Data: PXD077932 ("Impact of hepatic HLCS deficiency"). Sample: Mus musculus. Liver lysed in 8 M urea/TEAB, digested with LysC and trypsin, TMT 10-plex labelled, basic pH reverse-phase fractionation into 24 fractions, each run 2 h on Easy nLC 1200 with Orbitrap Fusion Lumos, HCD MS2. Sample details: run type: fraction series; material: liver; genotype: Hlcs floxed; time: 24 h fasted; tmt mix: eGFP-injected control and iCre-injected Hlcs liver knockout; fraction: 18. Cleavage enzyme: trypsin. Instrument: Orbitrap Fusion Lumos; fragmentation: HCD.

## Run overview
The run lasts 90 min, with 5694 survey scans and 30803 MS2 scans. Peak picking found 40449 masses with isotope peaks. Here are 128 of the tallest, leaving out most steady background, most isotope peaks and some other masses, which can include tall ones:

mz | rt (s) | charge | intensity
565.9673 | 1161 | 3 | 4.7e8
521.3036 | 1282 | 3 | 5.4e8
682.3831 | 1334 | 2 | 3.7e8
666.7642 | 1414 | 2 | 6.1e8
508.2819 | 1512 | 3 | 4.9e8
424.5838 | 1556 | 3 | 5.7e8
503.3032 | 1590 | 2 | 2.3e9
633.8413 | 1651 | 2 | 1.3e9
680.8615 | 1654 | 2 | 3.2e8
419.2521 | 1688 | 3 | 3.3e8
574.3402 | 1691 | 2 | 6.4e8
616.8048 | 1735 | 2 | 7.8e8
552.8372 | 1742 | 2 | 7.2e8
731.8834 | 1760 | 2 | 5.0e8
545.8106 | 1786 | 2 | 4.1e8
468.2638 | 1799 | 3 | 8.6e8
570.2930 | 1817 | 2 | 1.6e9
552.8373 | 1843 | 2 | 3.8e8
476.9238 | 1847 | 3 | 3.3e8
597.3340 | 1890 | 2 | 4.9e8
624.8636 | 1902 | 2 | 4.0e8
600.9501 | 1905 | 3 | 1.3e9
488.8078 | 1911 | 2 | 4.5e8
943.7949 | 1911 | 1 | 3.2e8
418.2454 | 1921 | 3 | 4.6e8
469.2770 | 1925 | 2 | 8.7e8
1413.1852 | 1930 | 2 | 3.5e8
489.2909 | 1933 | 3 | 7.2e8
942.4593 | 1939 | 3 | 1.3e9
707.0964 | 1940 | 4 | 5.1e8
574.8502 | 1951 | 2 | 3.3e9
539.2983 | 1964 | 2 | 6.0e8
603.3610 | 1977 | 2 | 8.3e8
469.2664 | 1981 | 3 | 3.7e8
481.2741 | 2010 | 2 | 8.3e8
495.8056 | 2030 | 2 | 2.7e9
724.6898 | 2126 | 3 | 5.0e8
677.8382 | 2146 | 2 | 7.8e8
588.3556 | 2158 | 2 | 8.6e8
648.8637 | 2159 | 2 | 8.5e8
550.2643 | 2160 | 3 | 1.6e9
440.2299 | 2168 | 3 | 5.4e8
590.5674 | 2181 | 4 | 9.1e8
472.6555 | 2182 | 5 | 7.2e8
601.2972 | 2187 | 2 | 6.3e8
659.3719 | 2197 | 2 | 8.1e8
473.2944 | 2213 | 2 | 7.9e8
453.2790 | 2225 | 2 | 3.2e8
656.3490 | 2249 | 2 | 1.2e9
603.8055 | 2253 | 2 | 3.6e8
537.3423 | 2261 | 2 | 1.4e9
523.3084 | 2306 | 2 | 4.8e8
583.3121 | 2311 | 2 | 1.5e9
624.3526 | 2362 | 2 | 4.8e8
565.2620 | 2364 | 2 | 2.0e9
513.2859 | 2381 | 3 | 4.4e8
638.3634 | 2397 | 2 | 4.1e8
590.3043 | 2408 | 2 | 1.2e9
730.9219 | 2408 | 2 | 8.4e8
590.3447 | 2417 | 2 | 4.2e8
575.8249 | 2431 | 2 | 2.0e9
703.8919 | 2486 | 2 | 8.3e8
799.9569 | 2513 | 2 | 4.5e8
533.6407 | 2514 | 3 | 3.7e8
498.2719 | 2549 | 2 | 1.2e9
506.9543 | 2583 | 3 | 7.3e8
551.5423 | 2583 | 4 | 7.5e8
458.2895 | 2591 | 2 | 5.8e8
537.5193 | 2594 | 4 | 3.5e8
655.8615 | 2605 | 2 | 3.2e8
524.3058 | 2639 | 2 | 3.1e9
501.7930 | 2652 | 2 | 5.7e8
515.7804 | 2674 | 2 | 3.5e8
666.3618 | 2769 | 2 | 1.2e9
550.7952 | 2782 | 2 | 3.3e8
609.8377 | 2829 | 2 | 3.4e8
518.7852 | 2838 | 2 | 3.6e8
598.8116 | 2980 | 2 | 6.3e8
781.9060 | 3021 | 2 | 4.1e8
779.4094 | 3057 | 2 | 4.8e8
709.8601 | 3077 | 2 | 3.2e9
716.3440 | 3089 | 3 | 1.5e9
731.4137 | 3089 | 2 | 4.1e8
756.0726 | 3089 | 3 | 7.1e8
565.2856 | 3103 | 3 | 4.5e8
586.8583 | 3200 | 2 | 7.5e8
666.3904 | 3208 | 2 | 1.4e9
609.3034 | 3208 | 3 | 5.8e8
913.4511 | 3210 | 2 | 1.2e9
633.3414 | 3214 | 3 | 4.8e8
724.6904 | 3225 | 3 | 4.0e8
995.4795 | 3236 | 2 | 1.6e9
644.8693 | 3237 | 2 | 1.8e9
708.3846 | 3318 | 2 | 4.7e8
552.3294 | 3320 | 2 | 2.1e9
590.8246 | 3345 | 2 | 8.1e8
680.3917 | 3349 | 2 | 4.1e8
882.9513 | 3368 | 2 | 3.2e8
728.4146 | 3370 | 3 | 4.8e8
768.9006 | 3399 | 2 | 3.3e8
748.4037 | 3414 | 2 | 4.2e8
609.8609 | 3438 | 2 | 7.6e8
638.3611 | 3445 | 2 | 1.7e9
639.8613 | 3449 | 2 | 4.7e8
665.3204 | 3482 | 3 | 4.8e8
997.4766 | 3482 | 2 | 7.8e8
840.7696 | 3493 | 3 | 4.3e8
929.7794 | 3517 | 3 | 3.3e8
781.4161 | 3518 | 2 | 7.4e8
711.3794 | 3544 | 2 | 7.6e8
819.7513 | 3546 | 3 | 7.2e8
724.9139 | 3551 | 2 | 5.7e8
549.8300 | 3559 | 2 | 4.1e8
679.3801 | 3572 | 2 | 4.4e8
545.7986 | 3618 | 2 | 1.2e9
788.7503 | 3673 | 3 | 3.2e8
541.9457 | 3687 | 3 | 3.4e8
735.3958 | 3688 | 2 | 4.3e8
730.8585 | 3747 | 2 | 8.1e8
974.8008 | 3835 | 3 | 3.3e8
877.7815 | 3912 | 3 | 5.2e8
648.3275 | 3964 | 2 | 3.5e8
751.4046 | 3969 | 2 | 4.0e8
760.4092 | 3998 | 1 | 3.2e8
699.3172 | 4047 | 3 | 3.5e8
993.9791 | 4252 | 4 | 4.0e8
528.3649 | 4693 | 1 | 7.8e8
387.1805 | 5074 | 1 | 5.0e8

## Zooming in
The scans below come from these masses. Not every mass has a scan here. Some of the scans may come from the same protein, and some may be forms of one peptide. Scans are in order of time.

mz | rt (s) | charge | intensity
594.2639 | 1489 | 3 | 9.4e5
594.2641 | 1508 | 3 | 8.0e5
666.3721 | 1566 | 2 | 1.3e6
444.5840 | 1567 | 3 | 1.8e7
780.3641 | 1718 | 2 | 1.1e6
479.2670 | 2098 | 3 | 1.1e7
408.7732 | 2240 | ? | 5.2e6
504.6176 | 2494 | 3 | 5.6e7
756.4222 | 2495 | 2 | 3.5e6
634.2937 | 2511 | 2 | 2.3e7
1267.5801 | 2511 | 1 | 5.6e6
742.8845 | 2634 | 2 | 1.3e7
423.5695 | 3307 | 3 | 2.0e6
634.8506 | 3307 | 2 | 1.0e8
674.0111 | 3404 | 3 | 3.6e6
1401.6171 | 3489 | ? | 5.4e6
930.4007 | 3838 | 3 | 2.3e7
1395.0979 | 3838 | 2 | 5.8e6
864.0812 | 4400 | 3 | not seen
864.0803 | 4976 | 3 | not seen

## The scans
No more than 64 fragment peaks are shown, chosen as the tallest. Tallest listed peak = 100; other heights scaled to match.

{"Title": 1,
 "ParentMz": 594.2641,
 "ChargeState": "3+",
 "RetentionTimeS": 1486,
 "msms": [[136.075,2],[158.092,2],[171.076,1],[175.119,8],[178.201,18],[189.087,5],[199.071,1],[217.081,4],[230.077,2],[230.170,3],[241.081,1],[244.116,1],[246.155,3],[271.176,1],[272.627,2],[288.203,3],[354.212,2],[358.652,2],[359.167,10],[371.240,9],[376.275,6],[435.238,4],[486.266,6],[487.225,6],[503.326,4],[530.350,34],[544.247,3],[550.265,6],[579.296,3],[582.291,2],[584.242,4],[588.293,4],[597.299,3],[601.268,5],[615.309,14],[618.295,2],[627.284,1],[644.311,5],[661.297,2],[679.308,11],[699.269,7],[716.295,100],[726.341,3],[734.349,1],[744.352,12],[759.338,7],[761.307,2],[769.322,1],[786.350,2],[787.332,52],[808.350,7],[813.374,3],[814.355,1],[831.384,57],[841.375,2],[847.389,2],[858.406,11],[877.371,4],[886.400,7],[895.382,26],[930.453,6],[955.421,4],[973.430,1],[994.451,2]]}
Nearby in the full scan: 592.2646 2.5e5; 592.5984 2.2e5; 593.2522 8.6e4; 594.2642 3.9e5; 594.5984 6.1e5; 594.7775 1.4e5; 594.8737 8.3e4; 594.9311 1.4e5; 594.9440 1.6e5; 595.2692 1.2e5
Assigned peaks: 158.092: y1-17, 175.119: y1, 189.087: int SE-28, 199.071: int SE-18, 217.081: int SE, 230.077: int GGD, 244.116: b4^2+, 271.176: y2-17, 272.627: b5^2+, 288.203: y2, 358.652: b7^2+, 359.167: b3, 371.240: y3-64, 435.238: y3, 486.266: y4-64, 487.225: b4, 544.247: b5, 550.265: y4, 584.242: b6-17, 601.268: b6, 615.309: y5-64, 661.297: y5-18, 679.308: y5, 699.269: b7-17, 716.295: b7, 744.352: y6-64, 759.338: a8, 769.322: y14^2+, 787.332: b8, 808.350: y6, 831.384: y7-64, 858.406: a9, 877.371: y7-18, 886.400: b9, 895.382: y7, 930.453: y8-64, 955.421: b10-18, 973.430: b10, 994.451: y8
Peptide call: RSDQGGDAVSEEDM(+15.99)LR
Estimated probability: 99%
Protein: Ataxin-3 (Atxn3, Q9CVD2)

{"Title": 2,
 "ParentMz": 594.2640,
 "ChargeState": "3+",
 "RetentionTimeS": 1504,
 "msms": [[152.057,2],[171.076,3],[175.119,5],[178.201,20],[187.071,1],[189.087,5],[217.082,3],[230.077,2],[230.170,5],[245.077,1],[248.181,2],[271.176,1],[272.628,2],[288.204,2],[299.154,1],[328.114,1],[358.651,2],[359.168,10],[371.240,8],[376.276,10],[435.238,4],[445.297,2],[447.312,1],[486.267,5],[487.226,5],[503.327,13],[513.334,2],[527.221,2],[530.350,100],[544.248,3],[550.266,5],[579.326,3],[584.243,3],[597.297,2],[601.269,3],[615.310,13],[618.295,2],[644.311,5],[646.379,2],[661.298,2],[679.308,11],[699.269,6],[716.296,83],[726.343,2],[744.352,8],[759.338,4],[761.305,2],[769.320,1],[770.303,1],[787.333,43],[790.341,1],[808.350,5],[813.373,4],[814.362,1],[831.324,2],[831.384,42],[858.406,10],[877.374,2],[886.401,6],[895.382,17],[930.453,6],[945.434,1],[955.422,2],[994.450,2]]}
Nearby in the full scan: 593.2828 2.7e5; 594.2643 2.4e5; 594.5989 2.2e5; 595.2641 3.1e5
Same precursor as scan 1 and at about the same time. Shared peaks include scan 1's y2, y3, y4, y5, y6, y7, y8 and y14^2+.
Assigned peaks: 175.119: y1, 187.071: int DA, 189.087: int SE-28, 217.082: int SE, 230.077: int GGD, 245.077: int ED, 271.176: y2-17, 272.628: b5^2+, 288.204: y2, 358.651: b7^2+, 359.168: b3, 371.240: y3-64, 435.238: y3, 486.267: y4-64, 487.226: b4, 527.221: b5-17, 544.248: b5, 550.266: y4, 584.243: b6-17, 601.269: b6, 615.310: y5-64, 661.298: y5-18, 679.308: y5, 699.269: b7-17, 716.296: b7, 744.352: y6-64, 759.338: a8, 769.320: y14^2+, 770.303: b8-17, 787.333: b8, 790.341: y6-18, 808.350: y6, 831.384: y7-64, 858.406: a9, 877.374: y7-18, 886.401: b9, 895.382: y7, 930.453: y8-64, 955.422: b10-18, 994.450: y8
Peptide call: RSDQGGDAVSEEDM(+15.99)LR
Estimated probability: 99%
Protein: Ataxin-3 (Atxn3, Q9CVD2)

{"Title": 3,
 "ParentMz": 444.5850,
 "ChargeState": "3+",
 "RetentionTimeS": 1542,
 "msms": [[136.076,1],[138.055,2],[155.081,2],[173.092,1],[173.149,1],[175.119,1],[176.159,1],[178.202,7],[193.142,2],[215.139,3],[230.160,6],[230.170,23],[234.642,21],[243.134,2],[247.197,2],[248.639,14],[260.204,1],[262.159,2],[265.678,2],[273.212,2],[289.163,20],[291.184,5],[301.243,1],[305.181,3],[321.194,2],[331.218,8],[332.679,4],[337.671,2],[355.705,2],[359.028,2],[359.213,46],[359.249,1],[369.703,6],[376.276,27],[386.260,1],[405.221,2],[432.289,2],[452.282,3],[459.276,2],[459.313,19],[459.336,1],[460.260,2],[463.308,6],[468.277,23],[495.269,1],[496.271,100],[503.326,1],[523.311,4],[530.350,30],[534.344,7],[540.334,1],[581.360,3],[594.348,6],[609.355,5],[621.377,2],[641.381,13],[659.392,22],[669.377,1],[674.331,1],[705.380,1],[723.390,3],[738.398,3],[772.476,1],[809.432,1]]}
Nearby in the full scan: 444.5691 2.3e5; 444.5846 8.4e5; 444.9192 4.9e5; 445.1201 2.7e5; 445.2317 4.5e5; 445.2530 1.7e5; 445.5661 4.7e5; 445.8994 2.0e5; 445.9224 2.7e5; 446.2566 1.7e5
Assigned peaks: 215.139: int IE-28, 230.160: y2-64^2+, 230.170: cleaved tag, 243.134: int IE, 248.639: b2^2+, 262.159: y2^2+, 289.163: y3-17^2+, 305.181: b3^2+, 331.218: a1, 359.213: b1, 359.249: y1-17, 369.703: b4^2+, 376.276: y1, 405.221: b5^2+, 459.313: y2-64, 468.277: a2, 496.271: b2, 523.311: y2, 530.350: y3-64, 581.360: a3, 594.348: y3, 609.355: b3, 659.392: y4-64, 705.380: y4-18, 723.390: y4, 738.398: b4, 772.476: y5-64, 809.432: b5
Peptide call: (+229.16)-EHIEAM(+15.99)K(+229.16)
Estimated probability: 99%
Protein: Protein-L-isoaspartate O-methyltransferase domain-containing protein 1 (Pcmtd1, P59913)

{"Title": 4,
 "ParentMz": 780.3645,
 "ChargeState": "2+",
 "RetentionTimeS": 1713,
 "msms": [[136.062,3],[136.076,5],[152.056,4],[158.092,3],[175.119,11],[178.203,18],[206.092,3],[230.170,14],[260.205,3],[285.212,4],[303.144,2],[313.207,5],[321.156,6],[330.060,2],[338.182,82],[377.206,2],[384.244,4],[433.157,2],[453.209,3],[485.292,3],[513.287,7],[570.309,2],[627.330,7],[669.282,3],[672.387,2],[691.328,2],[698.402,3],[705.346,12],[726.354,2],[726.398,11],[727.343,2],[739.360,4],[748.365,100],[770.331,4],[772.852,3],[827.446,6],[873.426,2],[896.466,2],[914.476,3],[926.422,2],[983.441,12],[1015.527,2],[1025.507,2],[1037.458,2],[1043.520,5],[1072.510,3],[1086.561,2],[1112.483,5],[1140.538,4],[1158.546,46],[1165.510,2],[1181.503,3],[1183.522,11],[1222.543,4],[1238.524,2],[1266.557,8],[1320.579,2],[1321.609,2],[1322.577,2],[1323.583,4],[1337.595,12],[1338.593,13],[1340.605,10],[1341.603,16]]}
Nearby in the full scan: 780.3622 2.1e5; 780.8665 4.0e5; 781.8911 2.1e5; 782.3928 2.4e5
Assigned peaks: 136.076: Imm-Y, 158.092: y1-17, 175.119: y1, 230.170: cleaved tag, 321.156: y2-17, 338.182: y2, 377.206: b1, 384.244: b2-64, 433.157: int TSED, 453.209: y3, 513.287: b3-64, 570.309: b4-64, 627.330: b5-64, 669.282: y5, 691.328: b5, 726.398: b6-64, 748.365: precursor-64^2+, 770.331: y6, 827.446: b7-64, 873.426: b7-18, 914.476: b8-64, 926.422: y8, 983.441: y9, 1043.520: b9-64, 1112.483: y10, 1158.546: b10-64, 1165.510: y11-18, 1183.522: y11, 1222.543: b10, 1321.609: b11-64
Peptide call: (+229.16)-M(+15.99)AEGGVTSEDYR
Estimated probability: 99%
Protein: Ataxin-3 (Atxn3, Q9CVD2)

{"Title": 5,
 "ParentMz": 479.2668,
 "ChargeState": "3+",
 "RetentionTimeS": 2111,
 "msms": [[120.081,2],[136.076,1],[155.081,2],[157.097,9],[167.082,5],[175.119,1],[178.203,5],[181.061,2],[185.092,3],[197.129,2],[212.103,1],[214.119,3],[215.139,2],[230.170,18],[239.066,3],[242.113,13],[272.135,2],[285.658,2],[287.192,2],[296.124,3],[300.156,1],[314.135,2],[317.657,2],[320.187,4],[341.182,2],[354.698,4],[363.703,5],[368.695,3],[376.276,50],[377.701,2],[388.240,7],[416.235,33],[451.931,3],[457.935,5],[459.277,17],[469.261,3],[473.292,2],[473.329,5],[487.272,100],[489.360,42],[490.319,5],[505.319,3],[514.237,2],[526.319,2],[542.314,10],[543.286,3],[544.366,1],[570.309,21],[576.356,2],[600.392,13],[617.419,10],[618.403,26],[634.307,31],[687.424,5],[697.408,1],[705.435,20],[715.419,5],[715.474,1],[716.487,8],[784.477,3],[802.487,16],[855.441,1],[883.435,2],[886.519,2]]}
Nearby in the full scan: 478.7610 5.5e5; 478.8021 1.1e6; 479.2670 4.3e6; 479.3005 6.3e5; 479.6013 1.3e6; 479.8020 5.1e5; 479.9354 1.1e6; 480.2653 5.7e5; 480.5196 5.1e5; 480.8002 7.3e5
Assigned peaks: 157.097: int PS-28, 167.082: int PS-18, 185.092: int PS, 230.170: cleaved tag, 287.192: b1, 296.124: int PSE-18, 314.135: int PSE, 376.276: y1, 388.240: a2, 416.235: b2, 457.935: precursor-64^3+, 459.277: a3, 469.261: b3-18, 487.272: b3, 489.360: y2, 570.309: b4-64, 600.392: y3-18, 618.403: y3, 634.307: b4, 687.424: y4-18, 705.435: y4, 784.477: y5-18, 802.487: y5, 883.435: b7-64
Peptide call: (+229.16)-GEAM(+15.99)PSELK(+229.16)
Estimated probability: 99%
Protein: Glyoxylate reductase/hydroxypyruvate reductase (Grhpr, Q91Z53)

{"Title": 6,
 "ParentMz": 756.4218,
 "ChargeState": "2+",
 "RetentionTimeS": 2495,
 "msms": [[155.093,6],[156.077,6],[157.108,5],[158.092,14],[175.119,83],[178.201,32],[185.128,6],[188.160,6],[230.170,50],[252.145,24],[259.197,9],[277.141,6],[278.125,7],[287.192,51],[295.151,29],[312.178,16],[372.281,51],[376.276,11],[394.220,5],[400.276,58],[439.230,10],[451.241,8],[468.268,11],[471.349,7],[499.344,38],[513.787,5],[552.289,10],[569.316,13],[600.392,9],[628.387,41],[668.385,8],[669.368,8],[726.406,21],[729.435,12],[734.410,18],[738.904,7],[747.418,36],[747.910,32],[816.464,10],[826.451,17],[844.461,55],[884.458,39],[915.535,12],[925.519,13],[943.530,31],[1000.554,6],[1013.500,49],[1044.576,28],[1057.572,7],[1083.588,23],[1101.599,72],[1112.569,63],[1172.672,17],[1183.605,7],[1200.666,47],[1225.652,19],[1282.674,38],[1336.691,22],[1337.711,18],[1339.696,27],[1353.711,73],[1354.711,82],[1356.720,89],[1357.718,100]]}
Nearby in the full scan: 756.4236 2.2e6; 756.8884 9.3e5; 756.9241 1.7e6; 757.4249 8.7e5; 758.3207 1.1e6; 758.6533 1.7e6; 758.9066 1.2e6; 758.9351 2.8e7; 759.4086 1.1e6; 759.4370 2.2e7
Assigned peaks: 157.108: y1-18, 158.092: y1-17, 175.119: y1, 230.170: cleaved tag, 259.197: a1, 287.192: b1, 295.151: y2-17, 312.178: y2, 372.281: a2, 394.220: y3-17, 400.276: b2, 451.241: y4-17, 468.268: y4, 471.349: a3, 499.344: b3, 552.289: y5-17, 569.316: y5, 600.392: a4, 628.387: b4, 668.385: y6, 669.368: b11^2+, 747.418: precursor-18^2+, 747.910: precursor-17^2+, 816.464: a6, 826.451: b6-18, 844.461: b6, 884.458: y8, 915.535: a7, 925.519: b7-18, 943.530: b7, 1013.500: y9, 1044.576: b8, 1083.588: b9-18, 1101.599: b9, 1112.569: y10, 1172.672: a10, 1200.666: b10, 1225.652: y11
Peptide call: (+229.16)-GIVEESVTGVHR
Estimated probability: 99%
Protein: Putative adenosylhomocysteinase 3 (Ahcyl2, Q68FL4) (or a close relative)

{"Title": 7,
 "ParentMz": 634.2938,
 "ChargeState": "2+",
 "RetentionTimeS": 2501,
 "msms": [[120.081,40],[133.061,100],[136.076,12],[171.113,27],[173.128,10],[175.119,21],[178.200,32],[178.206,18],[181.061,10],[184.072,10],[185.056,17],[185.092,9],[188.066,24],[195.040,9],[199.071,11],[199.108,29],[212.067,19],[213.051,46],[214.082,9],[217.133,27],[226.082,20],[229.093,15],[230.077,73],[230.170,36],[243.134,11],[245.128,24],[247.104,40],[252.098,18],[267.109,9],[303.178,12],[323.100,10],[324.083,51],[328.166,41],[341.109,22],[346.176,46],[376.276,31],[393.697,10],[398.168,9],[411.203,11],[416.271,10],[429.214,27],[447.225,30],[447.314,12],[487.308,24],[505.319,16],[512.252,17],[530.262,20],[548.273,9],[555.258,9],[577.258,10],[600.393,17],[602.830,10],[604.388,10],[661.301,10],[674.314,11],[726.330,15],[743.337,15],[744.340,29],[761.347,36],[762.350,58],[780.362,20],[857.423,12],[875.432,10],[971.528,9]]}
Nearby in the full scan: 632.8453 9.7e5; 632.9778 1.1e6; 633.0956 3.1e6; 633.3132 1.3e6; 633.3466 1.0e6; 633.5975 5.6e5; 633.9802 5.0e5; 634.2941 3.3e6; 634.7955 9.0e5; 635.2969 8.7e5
Assigned peaks: 120.081: Imm-F, 133.061: y1, 171.113: a2, 199.108: b2, 229.093: y2-18, 230.077: y2-17, 247.104: y2, 328.166: b3-18, 346.176: b3, 429.214: b4-18, 447.225: b4, 530.262: b5-18, 548.273: b5, 674.314: b7-18, 761.347: b8-18
Peptide call: TPFTTSGSLENN
Estimated probability: 99%
Protein: Cysteine dioxygenase type 1 (Cdo1, P60334)

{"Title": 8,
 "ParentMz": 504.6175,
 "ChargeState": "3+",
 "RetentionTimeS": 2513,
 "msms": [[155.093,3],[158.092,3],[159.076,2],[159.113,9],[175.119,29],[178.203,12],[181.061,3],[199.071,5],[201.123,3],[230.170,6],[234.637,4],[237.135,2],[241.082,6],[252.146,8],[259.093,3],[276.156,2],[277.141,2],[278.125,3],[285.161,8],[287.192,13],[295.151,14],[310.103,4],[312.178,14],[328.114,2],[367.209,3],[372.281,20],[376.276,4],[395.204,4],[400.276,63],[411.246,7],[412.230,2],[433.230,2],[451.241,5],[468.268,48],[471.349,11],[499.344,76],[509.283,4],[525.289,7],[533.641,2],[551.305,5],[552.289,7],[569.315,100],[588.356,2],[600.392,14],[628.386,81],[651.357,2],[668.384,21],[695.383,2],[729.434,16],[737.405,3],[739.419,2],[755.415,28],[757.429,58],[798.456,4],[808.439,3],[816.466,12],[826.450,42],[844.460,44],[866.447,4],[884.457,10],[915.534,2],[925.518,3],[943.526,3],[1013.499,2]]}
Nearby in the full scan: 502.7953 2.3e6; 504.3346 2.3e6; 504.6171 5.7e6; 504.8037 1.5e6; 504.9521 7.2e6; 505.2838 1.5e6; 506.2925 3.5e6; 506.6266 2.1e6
Same neutral mass as scan 6, in a different charge state and at about the same time. Recurring here: scan 6's b7, y1, y2, y4, y5, y6, y8 and y9.
Assigned peaks: 158.092: y1-17, 159.076: int TG, 175.119: y1, 201.123: int VT, 230.170: cleaved tag, 234.637: y4^2+, 237.135: int VH, 241.082: int EE-18, 259.093: int EE, 276.156: y5-18^2+, 285.161: y5^2+, 287.192: b1, 295.151: y2-17, 312.178: y2, 372.281: a2, 395.204: int TGVH, 400.276: b2, 411.246: y3, 451.241: y4-17, 468.268: y4, 471.349: a3, 499.344: b3, 551.305: y5-18, 552.289: y5-17, 569.315: y5, 600.392: a4, 628.386: b4, 651.357: y6-17, 668.384: y6, 729.434: a5, 737.405: y7-18, 739.419: b5-18, 755.415: y7, 757.429: b5, 816.466: a6, 826.450: b6-18, 844.460: b6, 866.447: y8-18, 884.457: y8, 915.534: a7, 925.518: b7-18, 943.526: b7, 1013.499: y9
Peptide call: (+229.16)-GIVEESVTGVHR
Estimated probability: 99%
Protein: Putative adenosylhomocysteinase 3 (Ahcyl2, Q68FL4) (or a close relative)

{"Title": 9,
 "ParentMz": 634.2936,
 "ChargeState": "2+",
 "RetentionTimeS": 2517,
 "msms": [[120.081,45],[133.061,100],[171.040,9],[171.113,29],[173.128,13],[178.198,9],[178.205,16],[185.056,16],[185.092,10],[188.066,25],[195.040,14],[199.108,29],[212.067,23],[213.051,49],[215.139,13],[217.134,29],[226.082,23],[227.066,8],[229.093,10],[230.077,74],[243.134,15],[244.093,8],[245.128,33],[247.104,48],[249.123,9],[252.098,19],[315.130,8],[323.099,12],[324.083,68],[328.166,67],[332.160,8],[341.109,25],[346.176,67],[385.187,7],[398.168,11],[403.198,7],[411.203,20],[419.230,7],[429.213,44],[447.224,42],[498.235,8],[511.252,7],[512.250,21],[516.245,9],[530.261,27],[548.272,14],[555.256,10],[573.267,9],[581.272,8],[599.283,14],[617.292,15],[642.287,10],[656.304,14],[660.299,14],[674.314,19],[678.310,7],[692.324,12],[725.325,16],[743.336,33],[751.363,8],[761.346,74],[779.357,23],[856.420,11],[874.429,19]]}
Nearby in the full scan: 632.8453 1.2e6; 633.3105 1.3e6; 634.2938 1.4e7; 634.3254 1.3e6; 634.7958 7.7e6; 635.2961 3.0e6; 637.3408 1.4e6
The same precursor as scan 7 and at about the same time. The peaks in common include scan 7's b2, b3, b4, b5, y1 and y2.
Assigned peaks: 120.081: Imm-F, 133.061: y1, 171.113: a2, 199.108: b2, 215.139: int LE-28, 217.134: int PF-28, 226.082: int EN-18, 229.093: y2-18, 230.077: y2-17, 243.134: int LE, 244.093: int EN, 245.128: int PF, 247.104: y2, 249.123: int FT, 328.166: b3-18, 346.176: b3, 419.230: a4, 429.213: b4-18, 447.224: b4, 530.261: b5-18, 548.272: b5, 617.292: b6-18, 674.314: b7-18, 692.324: b7, 751.363: a8, 761.346: b8-18, 779.357: b8, 874.429: b9-18
Peptide call: TPFTTSGSLENN
Estimated probability: 99%
Protein: Cysteine dioxygenase type 1 (Cdo1, P60334)

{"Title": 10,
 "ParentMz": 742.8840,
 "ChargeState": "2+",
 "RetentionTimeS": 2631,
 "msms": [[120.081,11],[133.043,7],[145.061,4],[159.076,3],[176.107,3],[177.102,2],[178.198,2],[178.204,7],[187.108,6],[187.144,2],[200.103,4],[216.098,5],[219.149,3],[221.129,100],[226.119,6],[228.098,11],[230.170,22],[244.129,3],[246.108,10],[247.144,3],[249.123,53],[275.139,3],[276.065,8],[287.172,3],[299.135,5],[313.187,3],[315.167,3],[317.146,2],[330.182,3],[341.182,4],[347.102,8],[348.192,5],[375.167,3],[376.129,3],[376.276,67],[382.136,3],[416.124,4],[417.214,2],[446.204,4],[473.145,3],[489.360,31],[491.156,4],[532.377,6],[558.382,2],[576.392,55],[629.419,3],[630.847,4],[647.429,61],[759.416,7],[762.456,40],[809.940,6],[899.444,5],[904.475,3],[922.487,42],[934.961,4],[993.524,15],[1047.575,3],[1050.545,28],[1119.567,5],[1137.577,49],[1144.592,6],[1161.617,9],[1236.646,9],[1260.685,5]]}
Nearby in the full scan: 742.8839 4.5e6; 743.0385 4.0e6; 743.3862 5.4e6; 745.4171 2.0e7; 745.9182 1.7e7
Assigned peaks: 120.081: Imm-F, 133.043: Imm-C(cam), 145.061: int SG, 159.076: int AS, 187.108: int VS, 216.098: int SGA, 219.149: int FV-28, 221.129: a2, 226.119: int VSG-18, 230.170: cleaved tag, 244.129: int VSG, 247.144: int FV, 249.123: b2, 276.065: int C(+57.02)D, 315.167: int VSGA, 330.182: b3-18, 347.102: int AC(+57.02)D, 348.192: b3, 376.129: int SGAC(+57.02), 376.276: y1, 417.214: b4-18, 489.360: y2, 558.382: y3-18, 576.392: y3, 629.419: y4-18, 647.429: y4, 762.456: y5, 904.475: y6-18, 922.487: y6, 993.524: y7, 1050.545: y8, 1119.567: y9-18, 1137.577: y9, 1236.646: y10
Peptide call: TFVSGAC(+57.02)DASIK(+229.16)
Estimated probability: 99%
Protein: Guanine nucleotide-binding protein G(I)/G(S)/G(T) subunit beta-2 (Gnb2, P62880)

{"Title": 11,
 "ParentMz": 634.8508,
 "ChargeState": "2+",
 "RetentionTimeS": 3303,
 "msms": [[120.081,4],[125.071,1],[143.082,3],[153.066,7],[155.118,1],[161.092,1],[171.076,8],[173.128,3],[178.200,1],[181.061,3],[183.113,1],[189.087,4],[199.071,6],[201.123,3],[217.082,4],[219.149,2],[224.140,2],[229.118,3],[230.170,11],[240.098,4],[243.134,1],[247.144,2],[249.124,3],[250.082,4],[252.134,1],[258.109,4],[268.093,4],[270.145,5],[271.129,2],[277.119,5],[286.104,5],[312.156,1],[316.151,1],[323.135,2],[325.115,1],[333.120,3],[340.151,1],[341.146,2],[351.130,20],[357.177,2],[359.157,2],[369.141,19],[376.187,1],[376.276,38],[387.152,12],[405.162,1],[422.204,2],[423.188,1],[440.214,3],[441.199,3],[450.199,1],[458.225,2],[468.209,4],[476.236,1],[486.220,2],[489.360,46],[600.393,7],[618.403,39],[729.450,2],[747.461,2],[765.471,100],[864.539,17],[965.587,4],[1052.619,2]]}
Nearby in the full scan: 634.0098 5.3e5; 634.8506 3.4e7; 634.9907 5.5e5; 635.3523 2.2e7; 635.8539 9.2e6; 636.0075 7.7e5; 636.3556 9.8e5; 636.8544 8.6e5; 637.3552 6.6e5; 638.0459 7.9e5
Assigned peaks: 120.081: Imm-F, 173.128: int TV-28, 183.113: int TV-18, 189.087: a2, 199.071: b2-18, 201.123: int TV, 217.082: b2, 219.149: int VF-28, 230.170: cleaved tag, 243.134: int EL, 247.144: int VF, 249.124: int FE-28, 277.119: int FE, 286.104: b3-18, 376.187: int VFE, 376.276: y1, 387.152: b4-18, 405.162: b4, 486.220: b5-18, 489.360: y2, 600.393: y3-18, 618.403: y3, 747.461: y4-18, 765.471: y4, 864.539: y5, 965.587: y6, 1052.619: y7
Peptide call: ESSTVFELK(+229.16)
Estimated probability: 99%
Protein: Elongin-B (Elob, P62869)

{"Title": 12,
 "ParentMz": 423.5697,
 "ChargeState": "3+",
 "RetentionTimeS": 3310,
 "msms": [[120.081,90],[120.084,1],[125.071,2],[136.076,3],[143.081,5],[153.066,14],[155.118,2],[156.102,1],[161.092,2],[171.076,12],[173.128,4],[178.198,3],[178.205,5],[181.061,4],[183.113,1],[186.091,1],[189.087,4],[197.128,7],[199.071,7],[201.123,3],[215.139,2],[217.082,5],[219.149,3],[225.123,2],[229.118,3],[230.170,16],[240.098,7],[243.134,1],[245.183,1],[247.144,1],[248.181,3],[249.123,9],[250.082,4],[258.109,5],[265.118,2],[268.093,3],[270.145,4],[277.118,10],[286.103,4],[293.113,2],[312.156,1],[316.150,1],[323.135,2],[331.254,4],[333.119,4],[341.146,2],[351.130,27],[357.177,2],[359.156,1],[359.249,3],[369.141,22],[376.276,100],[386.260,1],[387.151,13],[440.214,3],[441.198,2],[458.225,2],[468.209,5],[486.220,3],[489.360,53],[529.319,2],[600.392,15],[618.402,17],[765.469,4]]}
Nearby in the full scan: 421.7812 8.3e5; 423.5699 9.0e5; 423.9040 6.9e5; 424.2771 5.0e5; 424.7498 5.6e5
Same neutral mass as scan 11, at another charge and at about the same time. Shared peaks include scan 11's b2, y1, y2, y3 and y4.
Assigned peaks: 120.081: Imm-F, 173.128: int TV-28, 183.113: int TV-18, 189.087: a2, 199.071: b2-18, 201.123: int TV, 215.139: int EL-28, 217.082: b2, 219.149: int VF-28, 225.123: int EL-18, 230.170: cleaved tag, 243.134: int EL, 245.183: y2^2+, 247.144: int VF, 249.123: int FE-28, 277.118: int FE, 286.103: b3-18, 359.249: y1-17, 376.276: y1, 387.151: b4-18, 486.220: b5-18, 489.360: y2, 600.392: y3-18, 618.402: y3, 765.469: y4
Peptide call: ESSTVFELK(+229.16)
Estimated probability: 99%
Protein: Elongin-B (Elob, P62869)

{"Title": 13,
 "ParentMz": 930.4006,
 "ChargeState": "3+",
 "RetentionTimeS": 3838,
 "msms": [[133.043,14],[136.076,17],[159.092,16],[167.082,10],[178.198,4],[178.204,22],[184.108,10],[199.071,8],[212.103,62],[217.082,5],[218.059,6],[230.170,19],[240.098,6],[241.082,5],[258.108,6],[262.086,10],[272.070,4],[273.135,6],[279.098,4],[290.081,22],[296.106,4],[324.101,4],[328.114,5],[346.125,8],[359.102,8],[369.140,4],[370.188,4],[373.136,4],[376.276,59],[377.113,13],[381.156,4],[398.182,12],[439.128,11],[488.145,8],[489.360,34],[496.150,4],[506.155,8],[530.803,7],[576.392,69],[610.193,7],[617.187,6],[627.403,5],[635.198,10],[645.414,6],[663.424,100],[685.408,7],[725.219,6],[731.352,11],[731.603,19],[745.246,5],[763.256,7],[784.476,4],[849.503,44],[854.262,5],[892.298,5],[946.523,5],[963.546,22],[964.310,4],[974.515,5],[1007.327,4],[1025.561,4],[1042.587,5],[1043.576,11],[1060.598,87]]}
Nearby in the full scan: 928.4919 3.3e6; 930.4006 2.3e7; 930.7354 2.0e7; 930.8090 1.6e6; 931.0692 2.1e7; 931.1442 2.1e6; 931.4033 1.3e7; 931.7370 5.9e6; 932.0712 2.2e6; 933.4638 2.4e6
Assigned peaks: 133.043: a1, 136.076: Imm-Y, 159.092: Imm-W, 184.108: int PN-28, 199.071: int ES-18, 212.103: int PN, 217.082: int ES, 218.059: int GC(+57.02), 230.170: cleaved tag, 240.098: int EQ-18, 258.108: int EQ, 262.086: a2, 272.070: b2-18, 279.098: int YD, 290.081: b2, 296.106: int C(+57.02)Y-28, 324.101: int C(+57.02)Y, 328.114: int ESE-18, 346.125: int ESE, 359.102: b3-18, 373.136: int QED, 376.276: y1, 377.113: b3, 398.182: int PNW, 439.128: int C(+57.02)YD, 488.145: b4-18, 489.360: y2, 496.150: int GC(+57.02)YD, 506.155: b4, 530.803: y7^2+, 576.392: y3, 617.187: b5-18, 635.198: b5, 645.414: y4-18, 663.424: y4, 745.246: b6-18, 763.256: b6, 849.503: y5, 892.298: b7, 946.523: y6-17, 963.546: y6, 1007.327: b8, 1042.587: y7-18, 1043.576: y7-17, 1060.598: y7
Peptide call: C(+57.02)ESEEQEDGGGC(+57.02)YDIPNWSSLK(+229.16)
Estimated probability: 99%
Protein: Glycogen debranching enzyme (Agl, F8VPN4)

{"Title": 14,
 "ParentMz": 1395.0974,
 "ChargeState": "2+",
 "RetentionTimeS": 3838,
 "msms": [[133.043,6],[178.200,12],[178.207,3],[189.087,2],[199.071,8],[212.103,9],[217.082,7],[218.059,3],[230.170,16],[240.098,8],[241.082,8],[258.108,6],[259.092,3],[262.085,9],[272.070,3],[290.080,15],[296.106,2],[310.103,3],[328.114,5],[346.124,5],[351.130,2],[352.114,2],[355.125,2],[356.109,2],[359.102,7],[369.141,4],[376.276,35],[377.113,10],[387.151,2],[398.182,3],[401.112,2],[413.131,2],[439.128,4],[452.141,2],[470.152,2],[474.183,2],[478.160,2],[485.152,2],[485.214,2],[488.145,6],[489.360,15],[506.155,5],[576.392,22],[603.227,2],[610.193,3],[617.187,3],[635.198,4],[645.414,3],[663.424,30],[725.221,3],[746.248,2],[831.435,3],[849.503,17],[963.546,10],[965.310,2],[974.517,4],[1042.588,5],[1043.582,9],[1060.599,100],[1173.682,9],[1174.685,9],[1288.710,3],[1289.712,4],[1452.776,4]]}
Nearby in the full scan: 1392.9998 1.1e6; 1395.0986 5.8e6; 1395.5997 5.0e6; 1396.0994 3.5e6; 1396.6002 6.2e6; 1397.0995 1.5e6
The same neutral mass as scan 13, at another charge and at about the same time. The peaks in common include that scan's b5, y1, y2, y3, y4, y5, y6 and y7.
Assigned peaks: 133.043: a1, 189.087: int ES-28, 199.071: int ES-18, 212.103: int PN, 217.082: int ES, 218.059: int GC(+57.02), 230.170: cleaved tag, 240.098: int EQ-18, 241.082: int EE-18, 258.108: int EQ, 259.092: int EE, 262.085: a2, 272.070: b2-18, 290.080: b2, 328.114: int ESE-18, 346.124: int ESE, 359.102: b3-18, 369.141: int EEQ-18, 376.276: y1, 377.113: b3, 387.151: int EEQ, 398.182: int PNW, 439.128: int C(+57.02)YD, 474.183: int SEEQ, 478.160: a4, 485.214: int PNWS, 488.145: b4-18, 489.360: y2, 506.155: b4, 576.392: y3, 617.187: b5-18, 635.198: b5, 645.414: y4-18, 663.424: y4, 849.503: y5, 963.546: y6, 1042.588: y7-18, 1060.599: y7, 1173.682: y8, 1174.685: y8 M+1, 1288.710: y9, 1289.712: y9 M+1
Peptide call: C(+57.02)ESEEQEDGGGC(+57.02)YDIPNWSSLK(+229.16)
Estimated probability: 99%
Protein: Glycogen debranching enzyme (Agl, F8VPN4)

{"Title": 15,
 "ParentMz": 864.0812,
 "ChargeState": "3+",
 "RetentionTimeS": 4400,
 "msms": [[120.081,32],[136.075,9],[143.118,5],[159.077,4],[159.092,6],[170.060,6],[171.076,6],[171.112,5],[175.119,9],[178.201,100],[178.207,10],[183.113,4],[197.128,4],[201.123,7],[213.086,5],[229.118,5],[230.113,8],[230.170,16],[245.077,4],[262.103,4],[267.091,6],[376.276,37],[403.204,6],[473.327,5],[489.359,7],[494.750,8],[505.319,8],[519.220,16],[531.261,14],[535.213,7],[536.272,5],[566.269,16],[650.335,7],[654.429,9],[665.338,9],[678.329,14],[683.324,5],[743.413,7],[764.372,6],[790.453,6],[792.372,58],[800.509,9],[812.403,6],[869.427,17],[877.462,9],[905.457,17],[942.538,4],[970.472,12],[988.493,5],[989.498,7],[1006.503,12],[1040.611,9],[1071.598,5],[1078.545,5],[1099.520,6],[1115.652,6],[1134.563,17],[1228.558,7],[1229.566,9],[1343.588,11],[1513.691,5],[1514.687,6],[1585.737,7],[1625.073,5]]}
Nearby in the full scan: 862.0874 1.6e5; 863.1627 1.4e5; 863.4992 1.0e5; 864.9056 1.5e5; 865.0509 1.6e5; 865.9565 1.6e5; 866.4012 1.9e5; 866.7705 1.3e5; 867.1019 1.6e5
Assigned peaks: 120.081: Imm-F, 136.075: Imm-Y, 143.118: int GI-28, 159.077: int TG, 171.112: int GI, 175.119: y1, 201.123: int ID-28, 229.118: int ID, 230.113: int TAG, 230.170: cleaved tag, 245.077: int DE, 403.204: y4, 531.261: b3, 566.269: y5, 650.335: a4, 665.338: y6, 678.329: b4, 792.372: b5, 812.403: y7, 869.427: y8, 877.462: a6, 905.457: b6, 970.472: y9, 988.493: b7-18, 989.498: b7-18 M+1, 1006.503: b7, 1099.520: y10, 1134.563: b9, 1228.558: y11, 1229.566: y11 M+1, 1343.588: y12, 1513.691: y14, 1514.687: y14 M+1
Peptide call: (+229.16)-DEGFNITAGIDEETGFVYGGNR
Estimated probability: 99%
Protein: Glycogen debranching enzyme (Agl, F8VPN4)

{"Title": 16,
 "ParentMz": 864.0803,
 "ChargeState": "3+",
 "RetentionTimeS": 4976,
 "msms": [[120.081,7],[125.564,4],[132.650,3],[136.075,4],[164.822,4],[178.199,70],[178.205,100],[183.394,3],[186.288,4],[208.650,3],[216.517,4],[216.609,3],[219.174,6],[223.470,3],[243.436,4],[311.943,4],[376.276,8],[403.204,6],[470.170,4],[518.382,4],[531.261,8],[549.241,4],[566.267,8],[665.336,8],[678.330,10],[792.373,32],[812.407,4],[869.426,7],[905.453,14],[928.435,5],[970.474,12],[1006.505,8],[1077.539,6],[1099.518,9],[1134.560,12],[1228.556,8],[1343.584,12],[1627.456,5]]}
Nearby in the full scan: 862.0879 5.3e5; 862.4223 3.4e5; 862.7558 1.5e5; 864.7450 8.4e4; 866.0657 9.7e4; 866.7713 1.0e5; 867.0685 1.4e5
The same precursor as scan 15, but 10 min later. Shared peaks include scan 15's y5, y6, y7, y8, y9, y10, y11 and y12.
Assigned peaks: 120.081: Imm-F, 136.075: Imm-Y, 403.204: y4, 531.261: b3, 549.241: y5-17, 566.267: y5, 665.336: y6, 678.330: b4, 792.373: b5, 812.407: y7, 869.426: y8, 905.453: b6, 970.474: y9, 1006.505: b7, 1077.539: b8, 1099.518: y10, 1134.560: b9, 1228.556: y11, 1343.584: y12
Peptide call: (+229.16)-DEGFNITAGIDEETGFVYGGNR
Estimated probability: 99%
Protein: Glycogen debranching enzyme (Agl, F8VPN4)

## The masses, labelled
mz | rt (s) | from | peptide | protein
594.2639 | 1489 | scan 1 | RSDQGGDAVSEEDM(+15.99)LR | Atxn3
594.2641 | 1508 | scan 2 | RSDQGGDAVSEEDM(+15.99)LR | Atxn3
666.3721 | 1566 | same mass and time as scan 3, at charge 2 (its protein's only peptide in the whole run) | (+229.16)-EHIEAM(+15.99)K(+229.16) | Pcmtd1 (rests on one peptide)
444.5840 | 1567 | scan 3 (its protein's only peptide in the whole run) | (+229.16)-EHIEAM(+15.99)K(+229.16) | Pcmtd1 (rests on one peptide)
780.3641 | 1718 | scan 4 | (+229.16)-M(+15.99)AEGGVTSEDYR | Atxn3
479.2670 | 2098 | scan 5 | (+229.16)-GEAM(+15.99)PSELK(+229.16) | Grhpr
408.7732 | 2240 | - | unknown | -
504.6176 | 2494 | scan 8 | (+229.16)-GIVEESVTGVHR | Ahcyl2 (or a close relative)
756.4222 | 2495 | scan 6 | (+229.16)-GIVEESVTGVHR | Ahcyl2 (or a close relative)
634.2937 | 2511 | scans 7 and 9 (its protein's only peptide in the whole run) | TPFTTSGSLENN | Cdo1 (rests on one peptide)
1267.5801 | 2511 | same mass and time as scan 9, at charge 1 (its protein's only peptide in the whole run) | TPFTTSGSLENN | Cdo1 (rests on one peptide)
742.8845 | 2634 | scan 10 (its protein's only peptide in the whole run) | TFVSGAC(+57.02)DASIK(+229.16) | Gnb2 (rests on one peptide)
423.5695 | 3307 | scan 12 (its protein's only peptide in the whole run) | ESSTVFELK(+229.16) | Elob (rests on one peptide)
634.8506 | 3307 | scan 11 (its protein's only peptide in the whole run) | ESSTVFELK(+229.16) | Elob (rests on one peptide)
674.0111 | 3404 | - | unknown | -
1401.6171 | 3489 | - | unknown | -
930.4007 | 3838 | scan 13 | C(+57.02)ESEEQEDGGGC(+57.02)YDIPNWSSLK(+229.16) | Agl
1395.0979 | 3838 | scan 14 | C(+57.02)ESEEQEDGGGC(+57.02)YDIPNWSSLK(+229.16) | Agl
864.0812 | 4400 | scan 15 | (+229.16)-DEGFNITAGIDEETGFVYGGNR | Agl
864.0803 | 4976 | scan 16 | (+229.16)-DEGFNITAGIDEETGFVYGGNR | Agl

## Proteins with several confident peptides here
- Scans 1, 2 and 4: 2 peptides of Ataxin-3 (Atxn3, Q9CVD2). These scans cover residues 48-59 and 320-335 of its 355 residues.
- Scans 13, 14, 15 and 16: 2 peptides of Glycogen debranching enzyme (Agl, F8VPN4). These scans cover residues 911-932 and 1232-1253 of its 1532 residues.